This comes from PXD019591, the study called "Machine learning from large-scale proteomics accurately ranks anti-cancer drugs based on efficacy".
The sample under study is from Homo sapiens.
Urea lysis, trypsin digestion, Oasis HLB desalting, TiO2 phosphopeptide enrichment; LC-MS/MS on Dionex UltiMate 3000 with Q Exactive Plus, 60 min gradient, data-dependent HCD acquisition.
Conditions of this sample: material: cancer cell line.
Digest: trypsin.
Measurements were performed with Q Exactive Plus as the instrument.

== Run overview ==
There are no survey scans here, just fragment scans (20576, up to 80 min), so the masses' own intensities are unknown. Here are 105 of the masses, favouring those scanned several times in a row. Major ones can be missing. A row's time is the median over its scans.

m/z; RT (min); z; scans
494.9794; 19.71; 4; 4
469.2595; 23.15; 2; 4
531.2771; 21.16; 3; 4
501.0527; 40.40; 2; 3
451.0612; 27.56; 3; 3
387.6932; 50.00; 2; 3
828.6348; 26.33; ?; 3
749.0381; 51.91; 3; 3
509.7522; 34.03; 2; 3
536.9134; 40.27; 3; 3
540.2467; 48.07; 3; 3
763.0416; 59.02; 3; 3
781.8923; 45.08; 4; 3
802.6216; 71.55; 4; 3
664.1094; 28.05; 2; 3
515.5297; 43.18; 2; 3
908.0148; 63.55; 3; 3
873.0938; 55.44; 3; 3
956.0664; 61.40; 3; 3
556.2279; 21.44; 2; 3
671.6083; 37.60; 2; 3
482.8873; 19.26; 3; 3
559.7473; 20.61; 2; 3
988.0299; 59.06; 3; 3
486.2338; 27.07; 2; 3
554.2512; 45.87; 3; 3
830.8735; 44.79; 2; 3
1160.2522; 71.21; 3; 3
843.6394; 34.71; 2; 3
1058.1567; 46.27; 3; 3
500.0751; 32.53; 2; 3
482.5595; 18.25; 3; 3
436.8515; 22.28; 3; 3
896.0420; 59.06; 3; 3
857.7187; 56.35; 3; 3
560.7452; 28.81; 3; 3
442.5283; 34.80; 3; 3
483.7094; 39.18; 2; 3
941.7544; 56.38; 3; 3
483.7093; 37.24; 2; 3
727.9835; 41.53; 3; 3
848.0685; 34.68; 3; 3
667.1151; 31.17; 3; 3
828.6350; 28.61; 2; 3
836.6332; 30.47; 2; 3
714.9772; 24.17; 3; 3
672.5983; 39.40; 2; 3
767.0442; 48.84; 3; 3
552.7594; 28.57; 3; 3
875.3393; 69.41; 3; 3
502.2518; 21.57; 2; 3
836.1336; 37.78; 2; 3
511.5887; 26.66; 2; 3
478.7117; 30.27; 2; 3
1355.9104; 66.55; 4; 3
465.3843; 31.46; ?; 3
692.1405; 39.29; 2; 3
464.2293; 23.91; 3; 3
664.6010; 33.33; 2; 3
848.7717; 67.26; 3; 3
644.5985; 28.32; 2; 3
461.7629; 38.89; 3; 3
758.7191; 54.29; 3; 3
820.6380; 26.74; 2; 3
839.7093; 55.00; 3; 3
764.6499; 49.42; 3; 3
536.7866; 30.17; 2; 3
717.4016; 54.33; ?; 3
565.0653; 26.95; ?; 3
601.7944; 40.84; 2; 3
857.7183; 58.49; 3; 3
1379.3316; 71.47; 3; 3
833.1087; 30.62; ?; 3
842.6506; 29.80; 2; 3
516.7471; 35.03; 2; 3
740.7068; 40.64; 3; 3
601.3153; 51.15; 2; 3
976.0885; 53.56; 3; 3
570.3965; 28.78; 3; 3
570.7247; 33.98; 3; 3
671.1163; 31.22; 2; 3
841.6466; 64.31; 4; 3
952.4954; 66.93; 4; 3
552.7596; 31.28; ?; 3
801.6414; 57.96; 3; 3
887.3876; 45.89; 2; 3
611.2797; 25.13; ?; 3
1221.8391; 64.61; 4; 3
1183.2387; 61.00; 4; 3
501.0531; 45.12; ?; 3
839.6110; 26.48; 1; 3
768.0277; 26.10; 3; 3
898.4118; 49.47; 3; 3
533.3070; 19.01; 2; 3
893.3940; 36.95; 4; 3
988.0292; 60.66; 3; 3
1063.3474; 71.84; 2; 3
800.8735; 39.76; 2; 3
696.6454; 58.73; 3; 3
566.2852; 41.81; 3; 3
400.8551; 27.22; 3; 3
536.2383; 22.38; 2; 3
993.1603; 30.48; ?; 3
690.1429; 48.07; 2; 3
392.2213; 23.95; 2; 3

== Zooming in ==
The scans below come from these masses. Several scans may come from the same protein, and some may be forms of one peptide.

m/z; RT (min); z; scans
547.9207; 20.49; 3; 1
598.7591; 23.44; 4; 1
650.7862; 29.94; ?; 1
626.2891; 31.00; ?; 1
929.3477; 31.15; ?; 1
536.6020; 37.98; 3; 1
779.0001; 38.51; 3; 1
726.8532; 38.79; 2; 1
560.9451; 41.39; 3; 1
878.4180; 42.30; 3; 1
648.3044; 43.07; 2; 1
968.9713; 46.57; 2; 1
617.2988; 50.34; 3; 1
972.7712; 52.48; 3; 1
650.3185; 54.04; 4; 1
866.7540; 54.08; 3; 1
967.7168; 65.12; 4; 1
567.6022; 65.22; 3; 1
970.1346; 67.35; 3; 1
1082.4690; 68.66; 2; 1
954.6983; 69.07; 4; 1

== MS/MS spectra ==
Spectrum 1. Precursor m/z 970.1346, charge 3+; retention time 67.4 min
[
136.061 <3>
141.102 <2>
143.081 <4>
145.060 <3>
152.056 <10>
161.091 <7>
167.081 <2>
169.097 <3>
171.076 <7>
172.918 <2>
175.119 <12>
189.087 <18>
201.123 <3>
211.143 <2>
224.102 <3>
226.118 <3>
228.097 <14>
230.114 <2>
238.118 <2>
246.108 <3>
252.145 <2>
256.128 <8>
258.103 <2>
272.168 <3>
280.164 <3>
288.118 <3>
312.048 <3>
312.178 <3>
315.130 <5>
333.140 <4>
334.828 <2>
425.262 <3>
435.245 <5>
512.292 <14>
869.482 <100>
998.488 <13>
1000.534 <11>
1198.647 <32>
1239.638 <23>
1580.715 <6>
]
Sequence: STGSPASLASNLEISQS(+79.97)PTMPFLSLHR
ID confidence: 0.70
Next best: STGSPASLASNLEIS(+79.97)QSPTMPFLSLHR 0.10
From: TIR domain-containing adapter molecule 1 (TICAM1, Q8IUC6)
Matched peaks for the leading candidate:
[
136.061 <3> ?
141.102 <2> internal PA-CO
143.081 <4> ?
145.060 <3> internal GS
152.056 <10> ?
161.091 <7> a2
167.081 <2> ?
169.097 <3> internal PA
171.076 <7> b2-H2O
172.918 <2> ?
175.119 <12> y1
189.087 <18> b2
201.123 <3> internal SL
211.143 <2> ?
224.102 <3> ?
226.118 <3> ?
228.097 <14> b3-H2O
230.114 <2> ?
238.118 <2> internal SPA-H2O
246.108 <3> b3
252.145 <2> ?
256.128 <8> internal SPA
258.103 <2> ?
272.168 <3> ?
280.164 <3> ?
288.118 <3> ?
312.048 <3> ?
312.178 <3> y2
315.130 <5> b4-H2O
333.140 <4> b4
334.828 <2> ?
425.262 <3> y3
435.245 <5> y7^2
512.292 <14> y4
869.482 <100> ?
998.488 <13> ?
1000.534 <11> y8
1198.647 <32> y10
1239.638 <23> y23-H3PO4^2
1580.715 <6> y13
]

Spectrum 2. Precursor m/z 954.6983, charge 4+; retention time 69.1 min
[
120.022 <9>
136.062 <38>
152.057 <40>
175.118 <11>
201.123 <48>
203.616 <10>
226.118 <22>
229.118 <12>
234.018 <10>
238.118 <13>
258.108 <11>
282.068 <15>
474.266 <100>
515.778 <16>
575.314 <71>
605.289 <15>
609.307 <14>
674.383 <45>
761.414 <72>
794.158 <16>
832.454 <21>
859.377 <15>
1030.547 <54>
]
Sequence: DISAQEGASPASLMAMGTTSPQLSLSSS(+79.97)PTASVTPTTR
ID confidence: 0.20
Next best: DISAQEGASPAS(+79.97)LMAMGTTSPQLSLSSSPTASVTPTTR 0.10; DISAQEGASPASLMAMGTTSPQLSLS(+79.97)SSPTASVTPTTR 0.05; DISAQEGASPASLMAMGTTS(+79.97)PQLSLSSSPTASVTPTTR 0.05
From: Cytospin-A (SPECC1L, Q69YQ0), if the peptide is right
Matched peaks for the leading candidate:
[
120.022 <9> ?
136.062 <38> ?
152.057 <40> ?
175.118 <11> y1
201.123 <48> a2
203.616 <10> ?
226.118 <22> internal PQ
229.118 <12> b2
234.018 <10> ?
238.118 <13> ?
258.108 <11> internal QE
282.068 <15> ?
474.266 <100> y4
515.778 <16> y10^2
575.314 <71> y5
605.289 <15> ?
609.307 <14> ?
674.383 <45> y6
761.414 <72> y7
794.158 <16> ?
832.454 <21> y8
859.377 <15> b9
1030.547 <54> y10
]

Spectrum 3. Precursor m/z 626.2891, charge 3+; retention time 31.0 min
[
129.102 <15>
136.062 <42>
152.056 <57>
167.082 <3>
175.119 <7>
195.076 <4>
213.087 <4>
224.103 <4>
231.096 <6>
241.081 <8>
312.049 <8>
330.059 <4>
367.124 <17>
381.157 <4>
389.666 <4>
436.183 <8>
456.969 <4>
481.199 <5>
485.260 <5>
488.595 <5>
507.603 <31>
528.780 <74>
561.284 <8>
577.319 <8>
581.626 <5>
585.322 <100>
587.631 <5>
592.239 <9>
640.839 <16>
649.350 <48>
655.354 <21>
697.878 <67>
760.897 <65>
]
Sequence: EEGS(+79.97)PQLSSARPSPAQR
ID confidence: 0.99
From: Pleckstrin homology domain-containing family G member 1 (PLEKHG1, Q9ULL1)
Matched peaks:
[
129.102 <15> ?
136.062 <42> ?
152.056 <57> ?
167.082 <3> ?
175.119 <7> y1
195.076 <4> ?
213.087 <4> ?
224.103 <4> ?
231.096 <6> a2
241.081 <8> b2-H2O
312.049 <8> ?
330.059 <4> ?
367.124 <17> ?
381.157 <4> ?
389.666 <4> ?
436.183 <8> ?
456.969 <4> ?
481.199 <5> ?
485.260 <5> y9^2
488.595 <5> ?
507.603 <31> ?
528.780 <74> y10^2
561.284 <8> ?
577.319 <8> ?
581.626 <5> ?
585.322 <100> y11^2
587.631 <5> ?
592.239 <9> ?
640.839 <16> y12-NH3^2
649.350 <48> y12^2
655.354 <21> y6
697.878 <67> y13^2
760.897 <65> y15-H3PO4^2
]

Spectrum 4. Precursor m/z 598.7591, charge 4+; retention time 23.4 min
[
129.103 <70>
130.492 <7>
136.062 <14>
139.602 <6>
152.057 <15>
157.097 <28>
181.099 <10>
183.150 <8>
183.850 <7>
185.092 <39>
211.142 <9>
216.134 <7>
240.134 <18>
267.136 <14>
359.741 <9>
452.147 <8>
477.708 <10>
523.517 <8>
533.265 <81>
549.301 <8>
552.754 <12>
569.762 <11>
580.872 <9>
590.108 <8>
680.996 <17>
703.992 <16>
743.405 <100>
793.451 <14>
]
Sequence: SPSDAGRS(+79.97)SGDES(+79.97)KKPLPSSSR
ID confidence: 0.10
Next best: SPSDAGRSS(+79.97)GDES(+79.97)KKPLPSSSR 0.10; SPSDAGRS(+79.97)S(+79.97)GDESKKPLPSSSR 0.05; SPS(+79.97)DAGRSSGDES(+79.97)KKPLPSSSR 0.05
From: Neuron navigator 2 (NAV2, Q8IVL1), if the peptide is right
Matched peaks for the leading candidate:
[
129.103 <70> ?
130.492 <7> ?
136.062 <14> ?
139.602 <6> ?
152.057 <15> ?
157.097 <28> a2
181.099 <10> ?
183.150 <8> internal PL-CO
183.850 <7> ?
185.092 <39> b2
211.142 <9> internal PL
216.134 <7> ?
240.134 <18> ?
267.136 <14> y5^2
359.741 <9> ?
452.147 <8> ?
477.708 <10> ?
523.517 <8> ?
533.265 <81> y5
549.301 <8> ?
552.754 <12> ?
569.762 <11> ?
580.872 <9> ?
590.108 <8> ?
680.996 <17> ?
703.992 <16> ?
743.405 <100> y7
793.451 <14> ?
]

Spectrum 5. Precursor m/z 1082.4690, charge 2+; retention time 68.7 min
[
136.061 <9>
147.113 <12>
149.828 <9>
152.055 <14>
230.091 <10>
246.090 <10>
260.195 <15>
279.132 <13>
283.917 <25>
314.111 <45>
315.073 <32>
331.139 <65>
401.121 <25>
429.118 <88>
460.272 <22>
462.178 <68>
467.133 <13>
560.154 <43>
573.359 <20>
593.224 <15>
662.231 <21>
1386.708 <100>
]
Sequence: S(+79.97)FNMMSPTGDNSELLAEIK
ID confidence: 0.99
From: Espin (ESPN, B1AK53)
Matched peaks:
[
136.061 <9> ?
147.113 <12> y1
149.828 <9> ?
152.055 <14> ?
230.091 <10> ?
246.090 <10> internal NM
260.195 <15> y2
279.132 <13> ?
283.917 <25> ?
314.111 <45> ?
315.073 <32> b2
331.139 <65> b3-H3PO4
401.121 <25> a3
429.118 <88> b3
460.272 <22> y4
462.178 <68> b4-H3PO4
467.133 <13> ?
560.154 <43> b4
573.359 <20> y5
593.224 <15> b5-H3PO4
662.231 <21> ?
1386.708 <100> y13
]

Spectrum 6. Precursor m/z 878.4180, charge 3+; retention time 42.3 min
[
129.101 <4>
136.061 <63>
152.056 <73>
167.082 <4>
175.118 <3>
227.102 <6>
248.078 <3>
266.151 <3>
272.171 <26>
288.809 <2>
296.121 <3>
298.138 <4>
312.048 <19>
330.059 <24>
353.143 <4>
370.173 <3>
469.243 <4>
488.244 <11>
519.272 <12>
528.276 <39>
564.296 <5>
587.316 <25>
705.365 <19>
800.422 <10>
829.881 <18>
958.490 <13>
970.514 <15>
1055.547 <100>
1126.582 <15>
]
Sequence: KELQAEATVSGS(+79.97)PEAPGTNVVSEPR
ID confidence: 0.80
Next best: KELQAEATVS(+79.97)GSPEAPGTNVVSEPR 0.05
From: UBX domain-containing protein 6 (UBXN6, Q9BZV1)
Matched peaks for the leading candidate:
[
129.101 <4> ?
136.061 <63> ?
152.056 <73> ?
167.082 <4> ?
175.118 <3> y1
227.102 <6> internal PE
248.078 <3> ?
266.151 <3> ?
272.171 <26> y2
288.809 <2> ?
296.121 <3> ?
298.138 <4> internal PEA
312.048 <19> ?
330.059 <24> ?
353.143 <4> ?
370.173 <3> internal PGTN
469.243 <4> ?
488.244 <11> y4
519.272 <12> y10-H2O^2
528.276 <39> y10^2
564.296 <5> ?
587.316 <25> y5
705.365 <19> ?
800.422 <10> y7
829.881 <18> ?
958.490 <13> y9
970.514 <15> b9
1055.547 <100> y10
1126.582 <15> y11
]

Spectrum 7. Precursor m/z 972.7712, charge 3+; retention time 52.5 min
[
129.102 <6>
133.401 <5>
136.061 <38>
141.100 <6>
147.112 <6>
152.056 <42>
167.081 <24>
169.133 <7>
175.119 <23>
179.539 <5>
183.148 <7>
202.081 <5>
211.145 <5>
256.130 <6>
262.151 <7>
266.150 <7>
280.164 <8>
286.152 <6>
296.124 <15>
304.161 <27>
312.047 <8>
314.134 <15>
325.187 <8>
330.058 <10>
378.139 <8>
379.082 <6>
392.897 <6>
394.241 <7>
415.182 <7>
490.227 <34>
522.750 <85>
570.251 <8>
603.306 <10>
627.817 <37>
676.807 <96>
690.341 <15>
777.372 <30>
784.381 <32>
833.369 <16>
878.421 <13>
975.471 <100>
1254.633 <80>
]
Sequence: NSVDTATSSSLSTPSEPLS(+79.97)PTSSLGEER
ID confidence: 0.90
From: Glycogen [starch] synthase, muscle (GYS1, P13807)
Matched peaks:
[
129.102 <6> ?
133.401 <5> ?
136.061 <38> ?
141.100 <6> ?
147.112 <6> ?
152.056 <42> ?
167.081 <24> ?
169.133 <7> ?
175.119 <23> y1
179.539 <5> ?
183.148 <7> internal PL-CO
202.081 <5> b2
211.145 <5> internal PL
256.130 <6> ?
262.151 <7> ?
266.150 <7> ?
280.164 <8> ?
286.152 <6> y2-H2O
296.124 <15> internal PSE-H2O
304.161 <27> y2
312.047 <8> ?
314.134 <15> internal PSE
325.187 <8> ?
330.058 <10> ?
378.139 <8> internal PLS(+79.97)
379.082 <6> ?
392.897 <6> ?
394.241 <7> ?
415.182 <7> internal TPSE
490.227 <34> y4
522.750 <85> y10-H3PO4^2
570.251 <8> b6-H2O
603.306 <10> y5
627.817 <37> y12-H3PO4^2
676.807 <96> y12^2
690.341 <15> y6
777.372 <30> y7
784.381 <32> y15-H3PO4^2
833.369 <16> y15^2
878.421 <13> y8
975.471 <100> y9
1254.633 <80> y12-H3PO4
]

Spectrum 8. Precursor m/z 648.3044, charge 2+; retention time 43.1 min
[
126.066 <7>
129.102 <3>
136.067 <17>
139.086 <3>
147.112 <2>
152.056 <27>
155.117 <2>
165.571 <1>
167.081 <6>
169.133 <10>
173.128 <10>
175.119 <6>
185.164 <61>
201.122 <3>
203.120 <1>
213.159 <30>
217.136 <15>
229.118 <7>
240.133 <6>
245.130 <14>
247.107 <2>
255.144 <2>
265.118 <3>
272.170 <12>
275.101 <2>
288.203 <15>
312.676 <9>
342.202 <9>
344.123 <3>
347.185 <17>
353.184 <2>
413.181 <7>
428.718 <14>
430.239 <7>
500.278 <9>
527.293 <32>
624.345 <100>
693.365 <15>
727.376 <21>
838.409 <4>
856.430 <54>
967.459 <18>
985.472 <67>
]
Sequence: IVEYS(+79.97)PPSAPR
ID confidence: 0.99
From: Isoform 2 of Bromodomain-containing protein 1 (BRD1, O95696-2) (or a close relative)
Matched peaks:
[
126.066 <7> ?
129.102 <3> ?
136.067 <17> ?
139.086 <3> ?
147.112 <2> ?
152.056 <27> ?
155.117 <2> ?
165.571 <1> ?
167.081 <6> ?
169.133 <10> ?
173.128 <10> ?
175.119 <6> y1
185.164 <61> a2
201.122 <3> internal VE-CO
203.120 <1> ?
213.159 <30> b2
217.136 <15> ?
229.118 <7> internal VE
240.133 <6> ?
245.130 <14> ?
247.107 <2> ?
255.144 <2> y2-NH3
265.118 <3> ?
272.170 <12> y2
275.101 <2> ?
288.203 <15> ?
312.676 <9> y6^2
342.202 <9> b3
344.123 <3> ?
347.185 <17> y7-H3PO4^2
353.184 <2> internal PPSA
413.181 <7> ?
428.718 <14> y8-H3PO4^2
430.239 <7> y4
500.278 <9> ?
527.293 <32> y5
624.345 <100> y6
693.365 <15> y7-H3PO4
727.376 <21> ?
838.409 <4> ?
856.430 <54> y8-H3PO4
967.459 <18> ?
985.472 <67> y9-H3PO4
]

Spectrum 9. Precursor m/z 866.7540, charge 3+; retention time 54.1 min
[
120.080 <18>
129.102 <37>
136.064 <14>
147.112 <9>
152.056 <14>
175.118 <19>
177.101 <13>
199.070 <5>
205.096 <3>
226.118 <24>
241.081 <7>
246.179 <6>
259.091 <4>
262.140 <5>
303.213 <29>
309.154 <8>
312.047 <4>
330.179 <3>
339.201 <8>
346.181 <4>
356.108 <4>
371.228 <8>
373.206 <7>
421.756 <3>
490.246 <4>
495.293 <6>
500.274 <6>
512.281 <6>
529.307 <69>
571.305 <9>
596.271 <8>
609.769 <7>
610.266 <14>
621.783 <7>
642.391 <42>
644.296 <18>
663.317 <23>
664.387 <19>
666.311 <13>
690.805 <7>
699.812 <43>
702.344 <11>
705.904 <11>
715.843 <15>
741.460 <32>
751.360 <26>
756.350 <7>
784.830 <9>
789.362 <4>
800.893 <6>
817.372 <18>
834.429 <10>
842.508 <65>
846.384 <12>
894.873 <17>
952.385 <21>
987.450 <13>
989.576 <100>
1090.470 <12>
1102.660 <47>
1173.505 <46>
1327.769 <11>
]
Sequence: KIEEAMDGSET(+79.97)PQLFTVLPEKR
ID confidence: 0.99
From: Splicing factor 3B subunit 2 (SF3B2, Q13435)
Matched peaks:
[
120.080 <18> imm(F)
129.102 <37> ?
136.064 <14> ?
147.112 <9> ?
152.056 <14> ?
175.118 <19> y1
177.101 <13> ?
199.070 <5> ?
205.096 <3> ?
226.118 <24> internal PQ
241.081 <7> internal EE-H2O
246.179 <6> ?
259.091 <4> internal EE
262.140 <5> ?
303.213 <29> y2
309.154 <8> ?
312.047 <4> ?
330.179 <3> ?
339.201 <8> internal PQL
346.181 <4> ?
356.108 <4> ?
371.228 <8> b3
373.206 <7> ?
421.756 <3> y7^2
490.246 <4> ?
495.293 <6> y8^2
500.274 <6> b4
512.281 <6> y4-NH3
529.307 <69> y4
571.305 <9> b5
596.271 <8> ?
609.769 <7> ?
610.266 <14> ?
621.783 <7> ?
642.391 <42> y5
644.296 <18> ?
663.317 <23> ?
664.387 <19> y11^2
666.311 <13> ?
690.805 <7> ?
699.812 <43> b13-H3PO4^2
702.344 <11> b6
705.904 <11> y12-H3PO4^2
715.843 <15> ?
741.460 <32> y6
751.360 <26> ?
756.350 <7> b14-H3PO4^2
784.830 <9> ?
789.362 <4> ?
800.893 <6> ?
817.372 <18> b7
834.429 <10> ?
842.508 <65> y7
846.384 <12> ?
894.873 <17> ?
952.385 <21> ?
987.450 <13> ?
989.576 <100> y8
1090.470 <12> b10
1102.660 <47> y9
1173.505 <46> b11-H3PO4
1327.769 <11> y11
]

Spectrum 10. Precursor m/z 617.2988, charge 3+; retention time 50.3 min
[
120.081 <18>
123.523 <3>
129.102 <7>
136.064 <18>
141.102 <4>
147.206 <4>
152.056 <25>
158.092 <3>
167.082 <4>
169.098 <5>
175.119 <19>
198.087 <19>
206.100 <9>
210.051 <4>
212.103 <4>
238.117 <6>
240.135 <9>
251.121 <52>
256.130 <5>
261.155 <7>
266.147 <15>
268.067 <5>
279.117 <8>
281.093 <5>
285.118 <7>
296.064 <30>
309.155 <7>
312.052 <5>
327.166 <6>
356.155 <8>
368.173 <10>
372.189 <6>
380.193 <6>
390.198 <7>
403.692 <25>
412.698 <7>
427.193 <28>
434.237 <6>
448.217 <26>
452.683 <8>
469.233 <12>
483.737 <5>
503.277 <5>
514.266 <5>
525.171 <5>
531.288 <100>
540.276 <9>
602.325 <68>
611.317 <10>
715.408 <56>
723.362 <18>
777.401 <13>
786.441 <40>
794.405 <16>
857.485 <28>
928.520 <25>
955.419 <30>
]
Sequence: S(+79.97)GASAAPAASAAAALAPSATR
ID confidence: 0.90
Next best: SGAS(+79.97)AAPAASAAAALAPSATR 0.10
From: Centromere protein V (CENPV, Q7Z7K6)
Matched peaks for the leading candidate:
[
120.081 <18> ?
123.523 <3> ?
129.102 <7> ?
136.064 <18> ?
141.102 <4> internal AP-CO
147.206 <4> ?
152.056 <25> ?
158.092 <3> y1-NH3
167.082 <4> ?
169.098 <5> internal AP
175.119 <19> y1
198.087 <19> b3-H3PO4
206.100 <9> ?
210.051 <4> ?
212.103 <4> ?
238.117 <6> internal APS-H2O
240.135 <9> internal AAP
251.121 <52> ?
256.130 <5> internal APS
261.155 <7> ?
266.147 <15> y5^2
268.067 <5> a3
279.117 <8> ?
281.093 <5> ?
285.118 <7> b4-H3PO4
296.064 <30> b3
309.155 <7> ?
312.052 <5> ?
327.166 <6> internal SAAP
356.155 <8> b5-H3PO4
368.173 <10> ?
372.189 <6> ?
380.193 <6> ?
390.198 <7> ?
403.692 <25> ?
412.698 <7> ?
427.193 <28> b6-H3PO4
434.237 <6> y4
448.217 <26> ?
452.683 <8> ?
469.233 <12> ?
483.737 <5> ?
503.277 <5> ?
514.266 <5> y5-NH3
525.171 <5> b6
531.288 <100> y5
540.276 <9> ?
602.325 <68> y6
611.317 <10> ?
715.408 <56> y7
723.362 <18> ?
777.401 <13> ?
786.441 <40> y8
794.405 <16> ?
857.485 <28> y9
928.520 <25> y10
955.419 <30> ?
]

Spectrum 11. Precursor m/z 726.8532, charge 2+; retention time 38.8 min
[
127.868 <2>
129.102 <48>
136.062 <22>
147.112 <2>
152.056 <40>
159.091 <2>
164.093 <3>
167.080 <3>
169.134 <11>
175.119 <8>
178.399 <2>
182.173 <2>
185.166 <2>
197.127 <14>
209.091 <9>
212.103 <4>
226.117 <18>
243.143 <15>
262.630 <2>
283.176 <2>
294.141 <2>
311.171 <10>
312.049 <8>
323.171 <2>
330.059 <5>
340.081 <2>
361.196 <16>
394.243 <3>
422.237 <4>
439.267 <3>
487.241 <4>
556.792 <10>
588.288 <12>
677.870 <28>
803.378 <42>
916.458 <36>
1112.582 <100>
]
Sequence: KNPVISQTGS(+79.97)WR
ID confidence: 0.95
Next best: KNPVISQT(+79.97)GSWR 0.05
From: Neuron navigator 2 (NAV2, Q8IVL1)
Matched peaks for the leading candidate:
[
127.868 <2> ?
129.102 <48> ?
136.062 <22> ?
147.112 <2> ?
152.056 <40> ?
159.091 <2> imm(W)
164.093 <3> ?
167.080 <3> ?
169.134 <11> internal PV-CO
175.119 <8> y1
178.399 <2> ?
182.173 <2> ?
185.166 <2> ?
197.127 <14> internal PV
209.091 <9> ?
212.103 <4> internal NP
226.117 <18> b2-NH3
243.143 <15> b2
262.630 <2> ?
283.176 <2> ?
294.141 <2> ?
311.171 <10> internal NPV
312.049 <8> ?
323.171 <2> b3-NH3
330.059 <5> ?
340.081 <2> ?
361.196 <16> y2
394.243 <3> ?
422.237 <4> b4-NH3
439.267 <3> b4
487.241 <4> y4-H3PO4
556.792 <10> y10-H3PO4^2
588.288 <12> y5-H3PO4
677.870 <28> precursor-H3PO4^2
803.378 <42> y7-H3PO4
916.458 <36> y8-H3PO4
1112.582 <100> y10-H3PO4
]

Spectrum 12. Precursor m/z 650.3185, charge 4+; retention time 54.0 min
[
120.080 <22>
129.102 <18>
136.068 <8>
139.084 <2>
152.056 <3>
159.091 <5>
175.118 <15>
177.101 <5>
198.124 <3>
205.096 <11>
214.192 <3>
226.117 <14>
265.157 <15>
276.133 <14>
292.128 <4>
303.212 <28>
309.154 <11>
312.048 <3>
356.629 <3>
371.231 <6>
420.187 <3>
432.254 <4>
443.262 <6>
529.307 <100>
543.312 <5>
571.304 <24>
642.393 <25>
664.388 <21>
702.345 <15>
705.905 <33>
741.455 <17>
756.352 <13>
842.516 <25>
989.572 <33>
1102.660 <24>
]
Same neutral mass as scan 9, at another charge and at about the same time. The peaks in common include scan 9's y2, y4, y5, y6, y7, y8, y9 and y11^2.
Sequence: KIEEAMDGSET(+79.97)PQLFTVLPEKR
ID confidence: 0.90
Next best: KIEEAMDGS(+79.97)ETPQLFTVLPEKR 0.05
From: Splicing factor 3B subunit 2 (SF3B2, Q13435)
Matched peaks for the leading candidate:
[
120.080 <22> imm(F)
129.102 <18> ?
136.068 <8> ?
139.084 <2> ?
152.056 <3> ?
159.091 <5> ?
175.118 <15> y1
177.101 <5> ?
198.124 <3> internal PQ-CO
205.096 <11> ?
214.192 <3> a2
226.117 <14> internal PQ
265.157 <15> y4^2
276.133 <14> ?
292.128 <4> ?
303.212 <28> y2
309.154 <11> ?
312.048 <3> ?
356.629 <3> ?
371.231 <6> b3
420.187 <3> ?
432.254 <4> y3
443.262 <6> y11^3
529.307 <100> y4
543.312 <5> y9-NH3^2
571.304 <24> b5
642.393 <25> y5
664.388 <21> y11^2
702.345 <15> b6
705.905 <33> y12-H3PO4^2
741.455 <17> y6
756.352 <13> b14-H3PO4^2
842.516 <25> y7
989.572 <33> y8
1102.660 <24> y9
]

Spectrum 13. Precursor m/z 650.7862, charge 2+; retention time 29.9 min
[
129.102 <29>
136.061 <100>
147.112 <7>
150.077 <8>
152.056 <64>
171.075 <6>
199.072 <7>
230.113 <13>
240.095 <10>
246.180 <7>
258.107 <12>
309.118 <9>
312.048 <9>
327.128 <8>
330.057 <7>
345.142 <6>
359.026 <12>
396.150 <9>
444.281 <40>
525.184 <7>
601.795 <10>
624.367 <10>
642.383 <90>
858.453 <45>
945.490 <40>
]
Sequence: S(+79.97)STSSEPTPTVK
ID confidence: 0.50
Next best: SS(+79.97)TSSEPTPTVK 0.45
From: Cytospin-A (SPECC1L, Q69YQ0)
Matched peaks for the leading candidate:
[
129.102 <29> y1-H2O
136.061 <100> ?
147.112 <7> y1
150.077 <8> ?
152.056 <64> ?
171.075 <6> ?
199.072 <7> ?
230.113 <13> ?
240.095 <10> ?
246.180 <7> y2
258.107 <12> b3-H3PO4
309.118 <9> ?
312.048 <9> ?
327.128 <8> ?
330.057 <7> ?
345.142 <6> b4-H3PO4
359.026 <12> ?
396.150 <9> ?
444.281 <40> y4
525.184 <7> ?
601.795 <10> precursor-H3PO4^2
624.367 <10> y6-H2O
642.383 <90> y6
858.453 <45> y8
945.490 <40> y9
]

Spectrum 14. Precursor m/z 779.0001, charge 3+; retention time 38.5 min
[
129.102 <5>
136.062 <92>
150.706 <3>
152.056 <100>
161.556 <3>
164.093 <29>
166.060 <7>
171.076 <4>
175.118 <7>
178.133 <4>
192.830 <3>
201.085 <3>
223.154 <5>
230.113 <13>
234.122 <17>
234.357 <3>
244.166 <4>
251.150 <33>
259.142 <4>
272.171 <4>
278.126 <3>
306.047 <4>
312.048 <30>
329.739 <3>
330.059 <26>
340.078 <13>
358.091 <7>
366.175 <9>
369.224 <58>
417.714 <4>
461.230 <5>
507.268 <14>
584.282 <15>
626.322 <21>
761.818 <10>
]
Sequence: LHDFLAHSSEESEETSS(+79.97)PPR
ID confidence: 0.55
Next best: LHDFLAHSSEES(+79.97)EETSSPPR 0.10; LHDFLAHSSEESEETS(+79.97)SPPR 0.10; LHDFLAHSSEESEET(+79.97)SSPPR 0.10
From: Transcriptional regulator ATRX (ATRX, P46100)
Matched peaks for the leading candidate:
[
129.102 <5> ?
136.062 <92> ?
150.706 <3> ?
152.056 <100> ?
161.556 <3> ?
164.093 <29> ?
166.060 <7> ?
171.076 <4> ?
175.118 <7> y1
178.133 <4> ?
192.830 <3> ?
201.085 <3> ?
223.154 <5> a2
230.113 <13> ?
234.122 <17> ?
234.357 <3> ?
244.166 <4> ?
251.150 <33> b2
259.142 <4> ?
272.171 <4> y2
278.126 <3> ?
306.047 <4> ?
312.048 <30> ?
329.739 <3> ?
330.059 <26> ?
340.078 <13> ?
358.091 <7> ?
366.175 <9> b3
369.224 <58> y3
417.714 <4> b7^2
461.230 <5> b8^2
507.268 <14> ?
584.282 <15> ?
626.322 <21> b5
761.818 <10> ?
]

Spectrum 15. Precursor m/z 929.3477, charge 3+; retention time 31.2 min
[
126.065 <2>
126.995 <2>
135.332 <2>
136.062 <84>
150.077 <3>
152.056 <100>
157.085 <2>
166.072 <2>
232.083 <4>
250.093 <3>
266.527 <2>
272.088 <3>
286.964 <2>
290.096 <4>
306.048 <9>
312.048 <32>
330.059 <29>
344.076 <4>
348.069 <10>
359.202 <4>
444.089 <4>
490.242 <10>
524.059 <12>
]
Sequence: SSDVHSSGSSDAHMDASGPSDS(+79.97)DMPSR
ID confidence: 0.15
Next best: SSDVHSSGSSDAHMDASGPS(+79.97)DSDMPSR 0.15; SSDVHSSGSSDAHMDAS(+79.97)GPSDSDMPSR 0.10
From: U2 snRNP-associated SURP motif-containing protein (U2SURP, O15042), if the peptide is right
Matched peaks for the leading candidate:
[
126.065 <2> ?
126.995 <2> ?
135.332 <2> ?
136.062 <84> ?
150.077 <3> ?
152.056 <100> ?
157.085 <2> ?
166.072 <2> ?
232.083 <4> ?
250.093 <3> ?
266.527 <2> ?
272.088 <3> b3-H2O
286.964 <2> ?
290.096 <4> b3
306.048 <9> ?
312.048 <32> ?
330.059 <29> ?
344.076 <4> ?
348.069 <10> ?
359.202 <4> y3
444.089 <4> ?
490.242 <10> y4
524.059 <12> ?
]

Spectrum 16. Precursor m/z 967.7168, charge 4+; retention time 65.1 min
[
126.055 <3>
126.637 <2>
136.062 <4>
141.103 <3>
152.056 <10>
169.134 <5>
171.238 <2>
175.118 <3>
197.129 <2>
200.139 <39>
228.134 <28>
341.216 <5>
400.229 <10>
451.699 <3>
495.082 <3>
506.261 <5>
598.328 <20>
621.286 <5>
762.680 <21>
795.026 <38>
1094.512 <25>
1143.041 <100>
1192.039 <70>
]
Sequence: NIIGDISTSTVSTPVPPPVDDTWLQSASSHS(+79.97)PTPQR
ID confidence: 0.45
From: Dynamin-2 (DNM2, P50570), if the peptide is right
Matched peaks:
[
126.055 <3> ?
126.637 <2> ?
136.062 <4> ?
141.103 <3> ?
152.056 <10> ?
169.134 <5> internal PV-CO
171.238 <2> ?
175.118 <3> y1
197.129 <2> internal PV
200.139 <39> a2
228.134 <28> b2
341.216 <5> b3
400.229 <10> y3
451.699 <3> y7^2
495.082 <3> ?
506.261 <5> internal PPPVD
598.328 <20> y5
621.286 <5> internal PPPVDD
762.680 <21> y20^3
795.026 <38> y21^3
1094.512 <25> y20-H3PO4^2
1143.041 <100> y21-H3PO4^2
1192.039 <70> y21^2
]

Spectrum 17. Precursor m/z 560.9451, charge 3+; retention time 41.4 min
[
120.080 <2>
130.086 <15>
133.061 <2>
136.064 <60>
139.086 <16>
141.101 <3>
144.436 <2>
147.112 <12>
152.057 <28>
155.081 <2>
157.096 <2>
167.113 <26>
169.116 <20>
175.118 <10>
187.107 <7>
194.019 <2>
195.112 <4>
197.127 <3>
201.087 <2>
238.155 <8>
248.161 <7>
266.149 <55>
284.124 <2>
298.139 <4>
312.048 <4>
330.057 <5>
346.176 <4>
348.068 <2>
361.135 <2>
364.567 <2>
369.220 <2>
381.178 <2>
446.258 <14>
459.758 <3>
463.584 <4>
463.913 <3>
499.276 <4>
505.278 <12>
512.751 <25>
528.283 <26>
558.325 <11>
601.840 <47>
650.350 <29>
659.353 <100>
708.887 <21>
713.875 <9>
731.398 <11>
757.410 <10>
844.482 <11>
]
Sequence: S(+79.97)PVDSGTILREPTTK
ID confidence: 0.99
From: Centromere protein F (CENPF, P49454)
Matched peaks:
[
120.080 <2> ?
130.086 <15> y1-NH3
133.061 <2> ?
136.064 <60> ?
139.086 <16> ?
141.101 <3> ?
144.436 <2> ?
147.112 <12> y1
152.057 <28> ?
155.081 <2> ?
157.096 <2> ?
167.113 <26> ?
169.116 <20> ?
175.118 <10> ?
187.107 <7> ?
194.019 <2> ?
195.112 <4> ?
197.127 <3> internal PV
201.087 <2> ?
238.155 <8> ?
248.161 <7> y2
266.149 <55> b3-H3PO4
284.124 <2> ?
298.139 <4> ?
312.048 <4> ?
330.057 <5> ?
346.176 <4> ?
348.068 <2> ?
361.135 <2> internal DSGT
364.567 <2> ?
369.220 <2> ?
381.178 <2> b4-H3PO4
446.258 <14> y4
459.758 <3> ?
463.584 <4> ?
463.913 <3> ?
499.276 <4> ?
505.278 <12> y14^3
512.751 <25> ?
528.283 <26> precursor-H3PO4^3
558.325 <11> y10^2
601.840 <47> y11^2
650.350 <29> y12-H2O^2
659.353 <100> y12^2
708.887 <21> y13^2
713.875 <9> ?
731.398 <11> y6
757.410 <10> y14^2
844.482 <11> y7
]

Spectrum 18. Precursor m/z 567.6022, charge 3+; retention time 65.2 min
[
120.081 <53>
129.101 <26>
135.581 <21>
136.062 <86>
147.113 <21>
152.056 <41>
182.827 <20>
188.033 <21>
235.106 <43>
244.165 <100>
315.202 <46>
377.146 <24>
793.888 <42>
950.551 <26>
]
Sequence: NFDFEGSLS(+79.97)PVIAPK
ID confidence: 0.80
Next best: NFDFEGS(+79.97)LSPVIAPK 0.10
From: Anaphase-promoting complex subunit 1 (ANAPC1, Q9H1A4)
Matched peaks for the leading candidate:
[
120.081 <53> imm(F)
129.101 <26> y1-H2O
135.581 <21> ?
136.062 <86> ?
147.113 <21> y1
152.056 <41> ?
182.827 <20> ?
188.033 <21> ?
235.106 <43> ?
244.165 <100> y2
315.202 <46> y3
377.146 <24> b3
793.888 <42> y14^2
950.551 <26> y10-H3PO4
]

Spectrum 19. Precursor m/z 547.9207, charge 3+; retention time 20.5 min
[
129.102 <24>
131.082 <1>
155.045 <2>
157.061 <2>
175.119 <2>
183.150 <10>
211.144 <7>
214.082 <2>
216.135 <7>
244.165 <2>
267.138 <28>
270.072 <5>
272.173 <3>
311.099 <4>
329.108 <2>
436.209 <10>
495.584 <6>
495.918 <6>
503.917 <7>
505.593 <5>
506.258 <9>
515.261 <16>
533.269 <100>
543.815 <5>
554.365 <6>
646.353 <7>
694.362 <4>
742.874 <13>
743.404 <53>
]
Sequence: SS(+79.97)GDESKKPLPSSSR
ID confidence: 0.55
Next best: S(+79.97)SGDESKKPLPSSSR 0.40
From: Neuron navigator 2 (NAV2, Q8IVL1)
Matched peaks for the leading candidate:
[
129.102 <24> ?
131.082 <1> ?
155.045 <2> ?
157.061 <2> b2-H3PO4
175.119 <2> y1
183.150 <10> internal PL-CO
211.144 <7> internal PL
214.082 <2> b3-H3PO4
216.135 <7> internal SK
244.165 <2> ?
267.138 <28> y5^2
270.072 <5> ?
272.173 <3> ?
311.099 <4> ?
329.108 <2> b4-H3PO4
436.209 <10> y4
495.584 <6> ?
495.918 <6> ?
503.917 <7> ?
505.593 <5> ?
506.258 <9> b10-H3PO4^2
515.261 <16> precursor-H3PO4^3
533.269 <100> y5
543.815 <5> y10^2
554.365 <6> ?
646.353 <7> y6
694.362 <4> y13^2
742.874 <13> ?
743.404 <53> y7
]

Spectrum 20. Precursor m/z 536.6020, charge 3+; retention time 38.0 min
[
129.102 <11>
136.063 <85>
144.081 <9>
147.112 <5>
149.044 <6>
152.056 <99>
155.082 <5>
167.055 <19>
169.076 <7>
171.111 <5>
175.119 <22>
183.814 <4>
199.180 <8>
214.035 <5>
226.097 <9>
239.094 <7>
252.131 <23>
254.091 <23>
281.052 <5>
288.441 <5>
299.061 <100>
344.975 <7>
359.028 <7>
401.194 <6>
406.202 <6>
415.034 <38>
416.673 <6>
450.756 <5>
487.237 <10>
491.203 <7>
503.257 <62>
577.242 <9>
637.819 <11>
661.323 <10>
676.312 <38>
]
Sequence: RS(+79.97)PVGVLGTSAPGSSR
ID confidence: 0.90
From: Isoform 2 of RING-type E3 ubiquitin-protein ligase PPIL2 (PPIL2, Q13356-2)
Matched peaks:
[
129.102 <11> ?
136.063 <85> ?
144.081 <9> ?
147.112 <5> ?
149.044 <6> ?
152.056 <99> ?
155.082 <5> ?
167.055 <19> ?
169.076 <7> ?
171.111 <5> ?
175.119 <22> y1
183.814 <4> ?
199.180 <8> ?
214.035 <5> ?
226.097 <9> ?
239.094 <7> ?
252.131 <23> y5^2
254.091 <23> ?
281.052 <5> ?
288.441 <5> ?
299.061 <100> ?
344.975 <7> ?
359.028 <7> ?
401.194 <6> y9-H2O^2
406.202 <6> y4
415.034 <38> ?
416.673 <6> ?
450.756 <5> ?
487.237 <10> ?
491.203 <7> ?
503.257 <62> y5
577.242 <9> b5
637.819 <11> ?
661.323 <10> y7
676.312 <38> b6
]

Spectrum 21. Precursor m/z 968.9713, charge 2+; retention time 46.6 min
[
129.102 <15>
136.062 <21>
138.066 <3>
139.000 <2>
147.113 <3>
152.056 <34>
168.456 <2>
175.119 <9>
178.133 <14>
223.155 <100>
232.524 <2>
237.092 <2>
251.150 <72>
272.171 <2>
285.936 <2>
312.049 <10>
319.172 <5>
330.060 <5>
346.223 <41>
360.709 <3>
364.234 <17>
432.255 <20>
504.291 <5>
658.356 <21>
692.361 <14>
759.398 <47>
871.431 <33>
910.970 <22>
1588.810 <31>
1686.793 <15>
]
Sequence: HIISATSLSTS(+79.97)PTELGSR
ID confidence: 0.45
Next best: HIISATS(+79.97)LSTSPTELGSR 0.20; HIISATSLS(+79.97)TSPTELGSR 0.10; HIIS(+79.97)ATSLSTSPTELGSR 0.05
From: Protein PRRC2B (PRRC2B, Q5JSZ5)
Matched peaks for the leading candidate:
[
129.102 <15> ?
136.062 <21> ?
138.066 <3> ?
139.000 <2> ?
147.113 <3> ?
152.056 <34> ?
168.456 <2> ?
175.119 <9> y1
178.133 <14> ?
223.155 <100> a2
232.524 <2> ?
237.092 <2> ?
251.150 <72> b2
272.171 <2> ?
285.936 <2> ?
312.049 <10> ?
319.172 <5> y3
330.060 <5> ?
346.223 <41> b3-H2O
360.709 <3> ?
364.234 <17> b3
432.255 <20> y4
504.291 <5> b5-H2O
658.356 <21> ?
692.361 <14> ?
759.398 <47> y7
871.431 <33> ?
910.970 <22> ?
1588.810 <31> y16-H3PO4
1686.793 <15> y16
]

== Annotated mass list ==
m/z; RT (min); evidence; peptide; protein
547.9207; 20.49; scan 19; SS(+79.97)GDESKKPLPSSSR (site uncertain); NAV2
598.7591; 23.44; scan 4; SPSDAGRS(+79.97)SGDES(+79.97)KKPLPSSSR (only a guess); NAV2, if the peptide is right
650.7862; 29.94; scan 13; S(+79.97)STSSEPTPTVK (site uncertain); SPECC1L
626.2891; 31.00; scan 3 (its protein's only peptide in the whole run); EEGS(+79.97)PQLSSARPSPAQR; PLEKHG1 (rests on one peptide)
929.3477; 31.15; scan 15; SSDVHSSGSSDAHMDASGPSDS(+79.97)DMPSR (only a guess); U2SURP, if the peptide is right
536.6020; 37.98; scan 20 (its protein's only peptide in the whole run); RS(+79.97)PVGVLGTSAPGSSR; PPIL2 (rests on one peptide)
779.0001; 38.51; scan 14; LHDFLAHSSEESEETSS(+79.97)PPR (site uncertain); ATRX
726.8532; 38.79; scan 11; KNPVISQTGS(+79.97)WR (site uncertain); NAV2
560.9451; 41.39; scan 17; S(+79.97)PVDSGTILREPTTK; CENPF
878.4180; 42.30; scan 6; KELQAEATVSGS(+79.97)PEAPGTNVVSEPR (site uncertain); UBXN6
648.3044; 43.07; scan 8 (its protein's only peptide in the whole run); IVEYS(+79.97)PPSAPR; BRD1 (or a close relative) (rests on one peptide)
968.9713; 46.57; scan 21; HIISATSLSTS(+79.97)PTELGSR (site uncertain); PRRC2B
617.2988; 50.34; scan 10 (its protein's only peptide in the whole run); S(+79.97)GASAAPAASAAAALAPSATR (site uncertain); CENPV (rests on one peptide)
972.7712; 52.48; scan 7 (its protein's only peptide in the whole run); NSVDTATSSSLSTPSEPLS(+79.97)PTSSLGEER; GYS1 (rests on one peptide)
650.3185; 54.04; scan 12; KIEEAMDGSET(+79.97)PQLFTVLPEKR (site uncertain); SF3B2
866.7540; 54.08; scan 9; KIEEAMDGSET(+79.97)PQLFTVLPEKR; SF3B2
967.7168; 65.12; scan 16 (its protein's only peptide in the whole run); NIIGDISTSTVSTPVPPPVDDTWLQSASSHS(+79.97)PTPQR (only a guess); DNM2, if the peptide is right (rests on one peptide)
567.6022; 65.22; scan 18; NFDFEGSLS(+79.97)PVIAPK (site uncertain); ANAPC1
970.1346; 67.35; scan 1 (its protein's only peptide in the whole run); STGSPASLASNLEISQS(+79.97)PTMPFLSLHR (site uncertain); TICAM1 (rests on one peptide)
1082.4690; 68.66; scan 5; S(+79.97)FNMMSPTGDNSELLAEIK; ESPN
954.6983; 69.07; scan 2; DISAQEGASPASLMAMGTTSPQLSLSSS(+79.97)PTASVTPTTR (only a guess); SPECC1L, if the peptide is right

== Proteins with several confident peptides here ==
- Scans 11 and 19: 2 peptides of Neuron navigator 2 (NAV2, Q8IVL1). These scans cover residues 1050-1061 and 1120-1134 of its 2488 residues. Scan 4 may belong here too.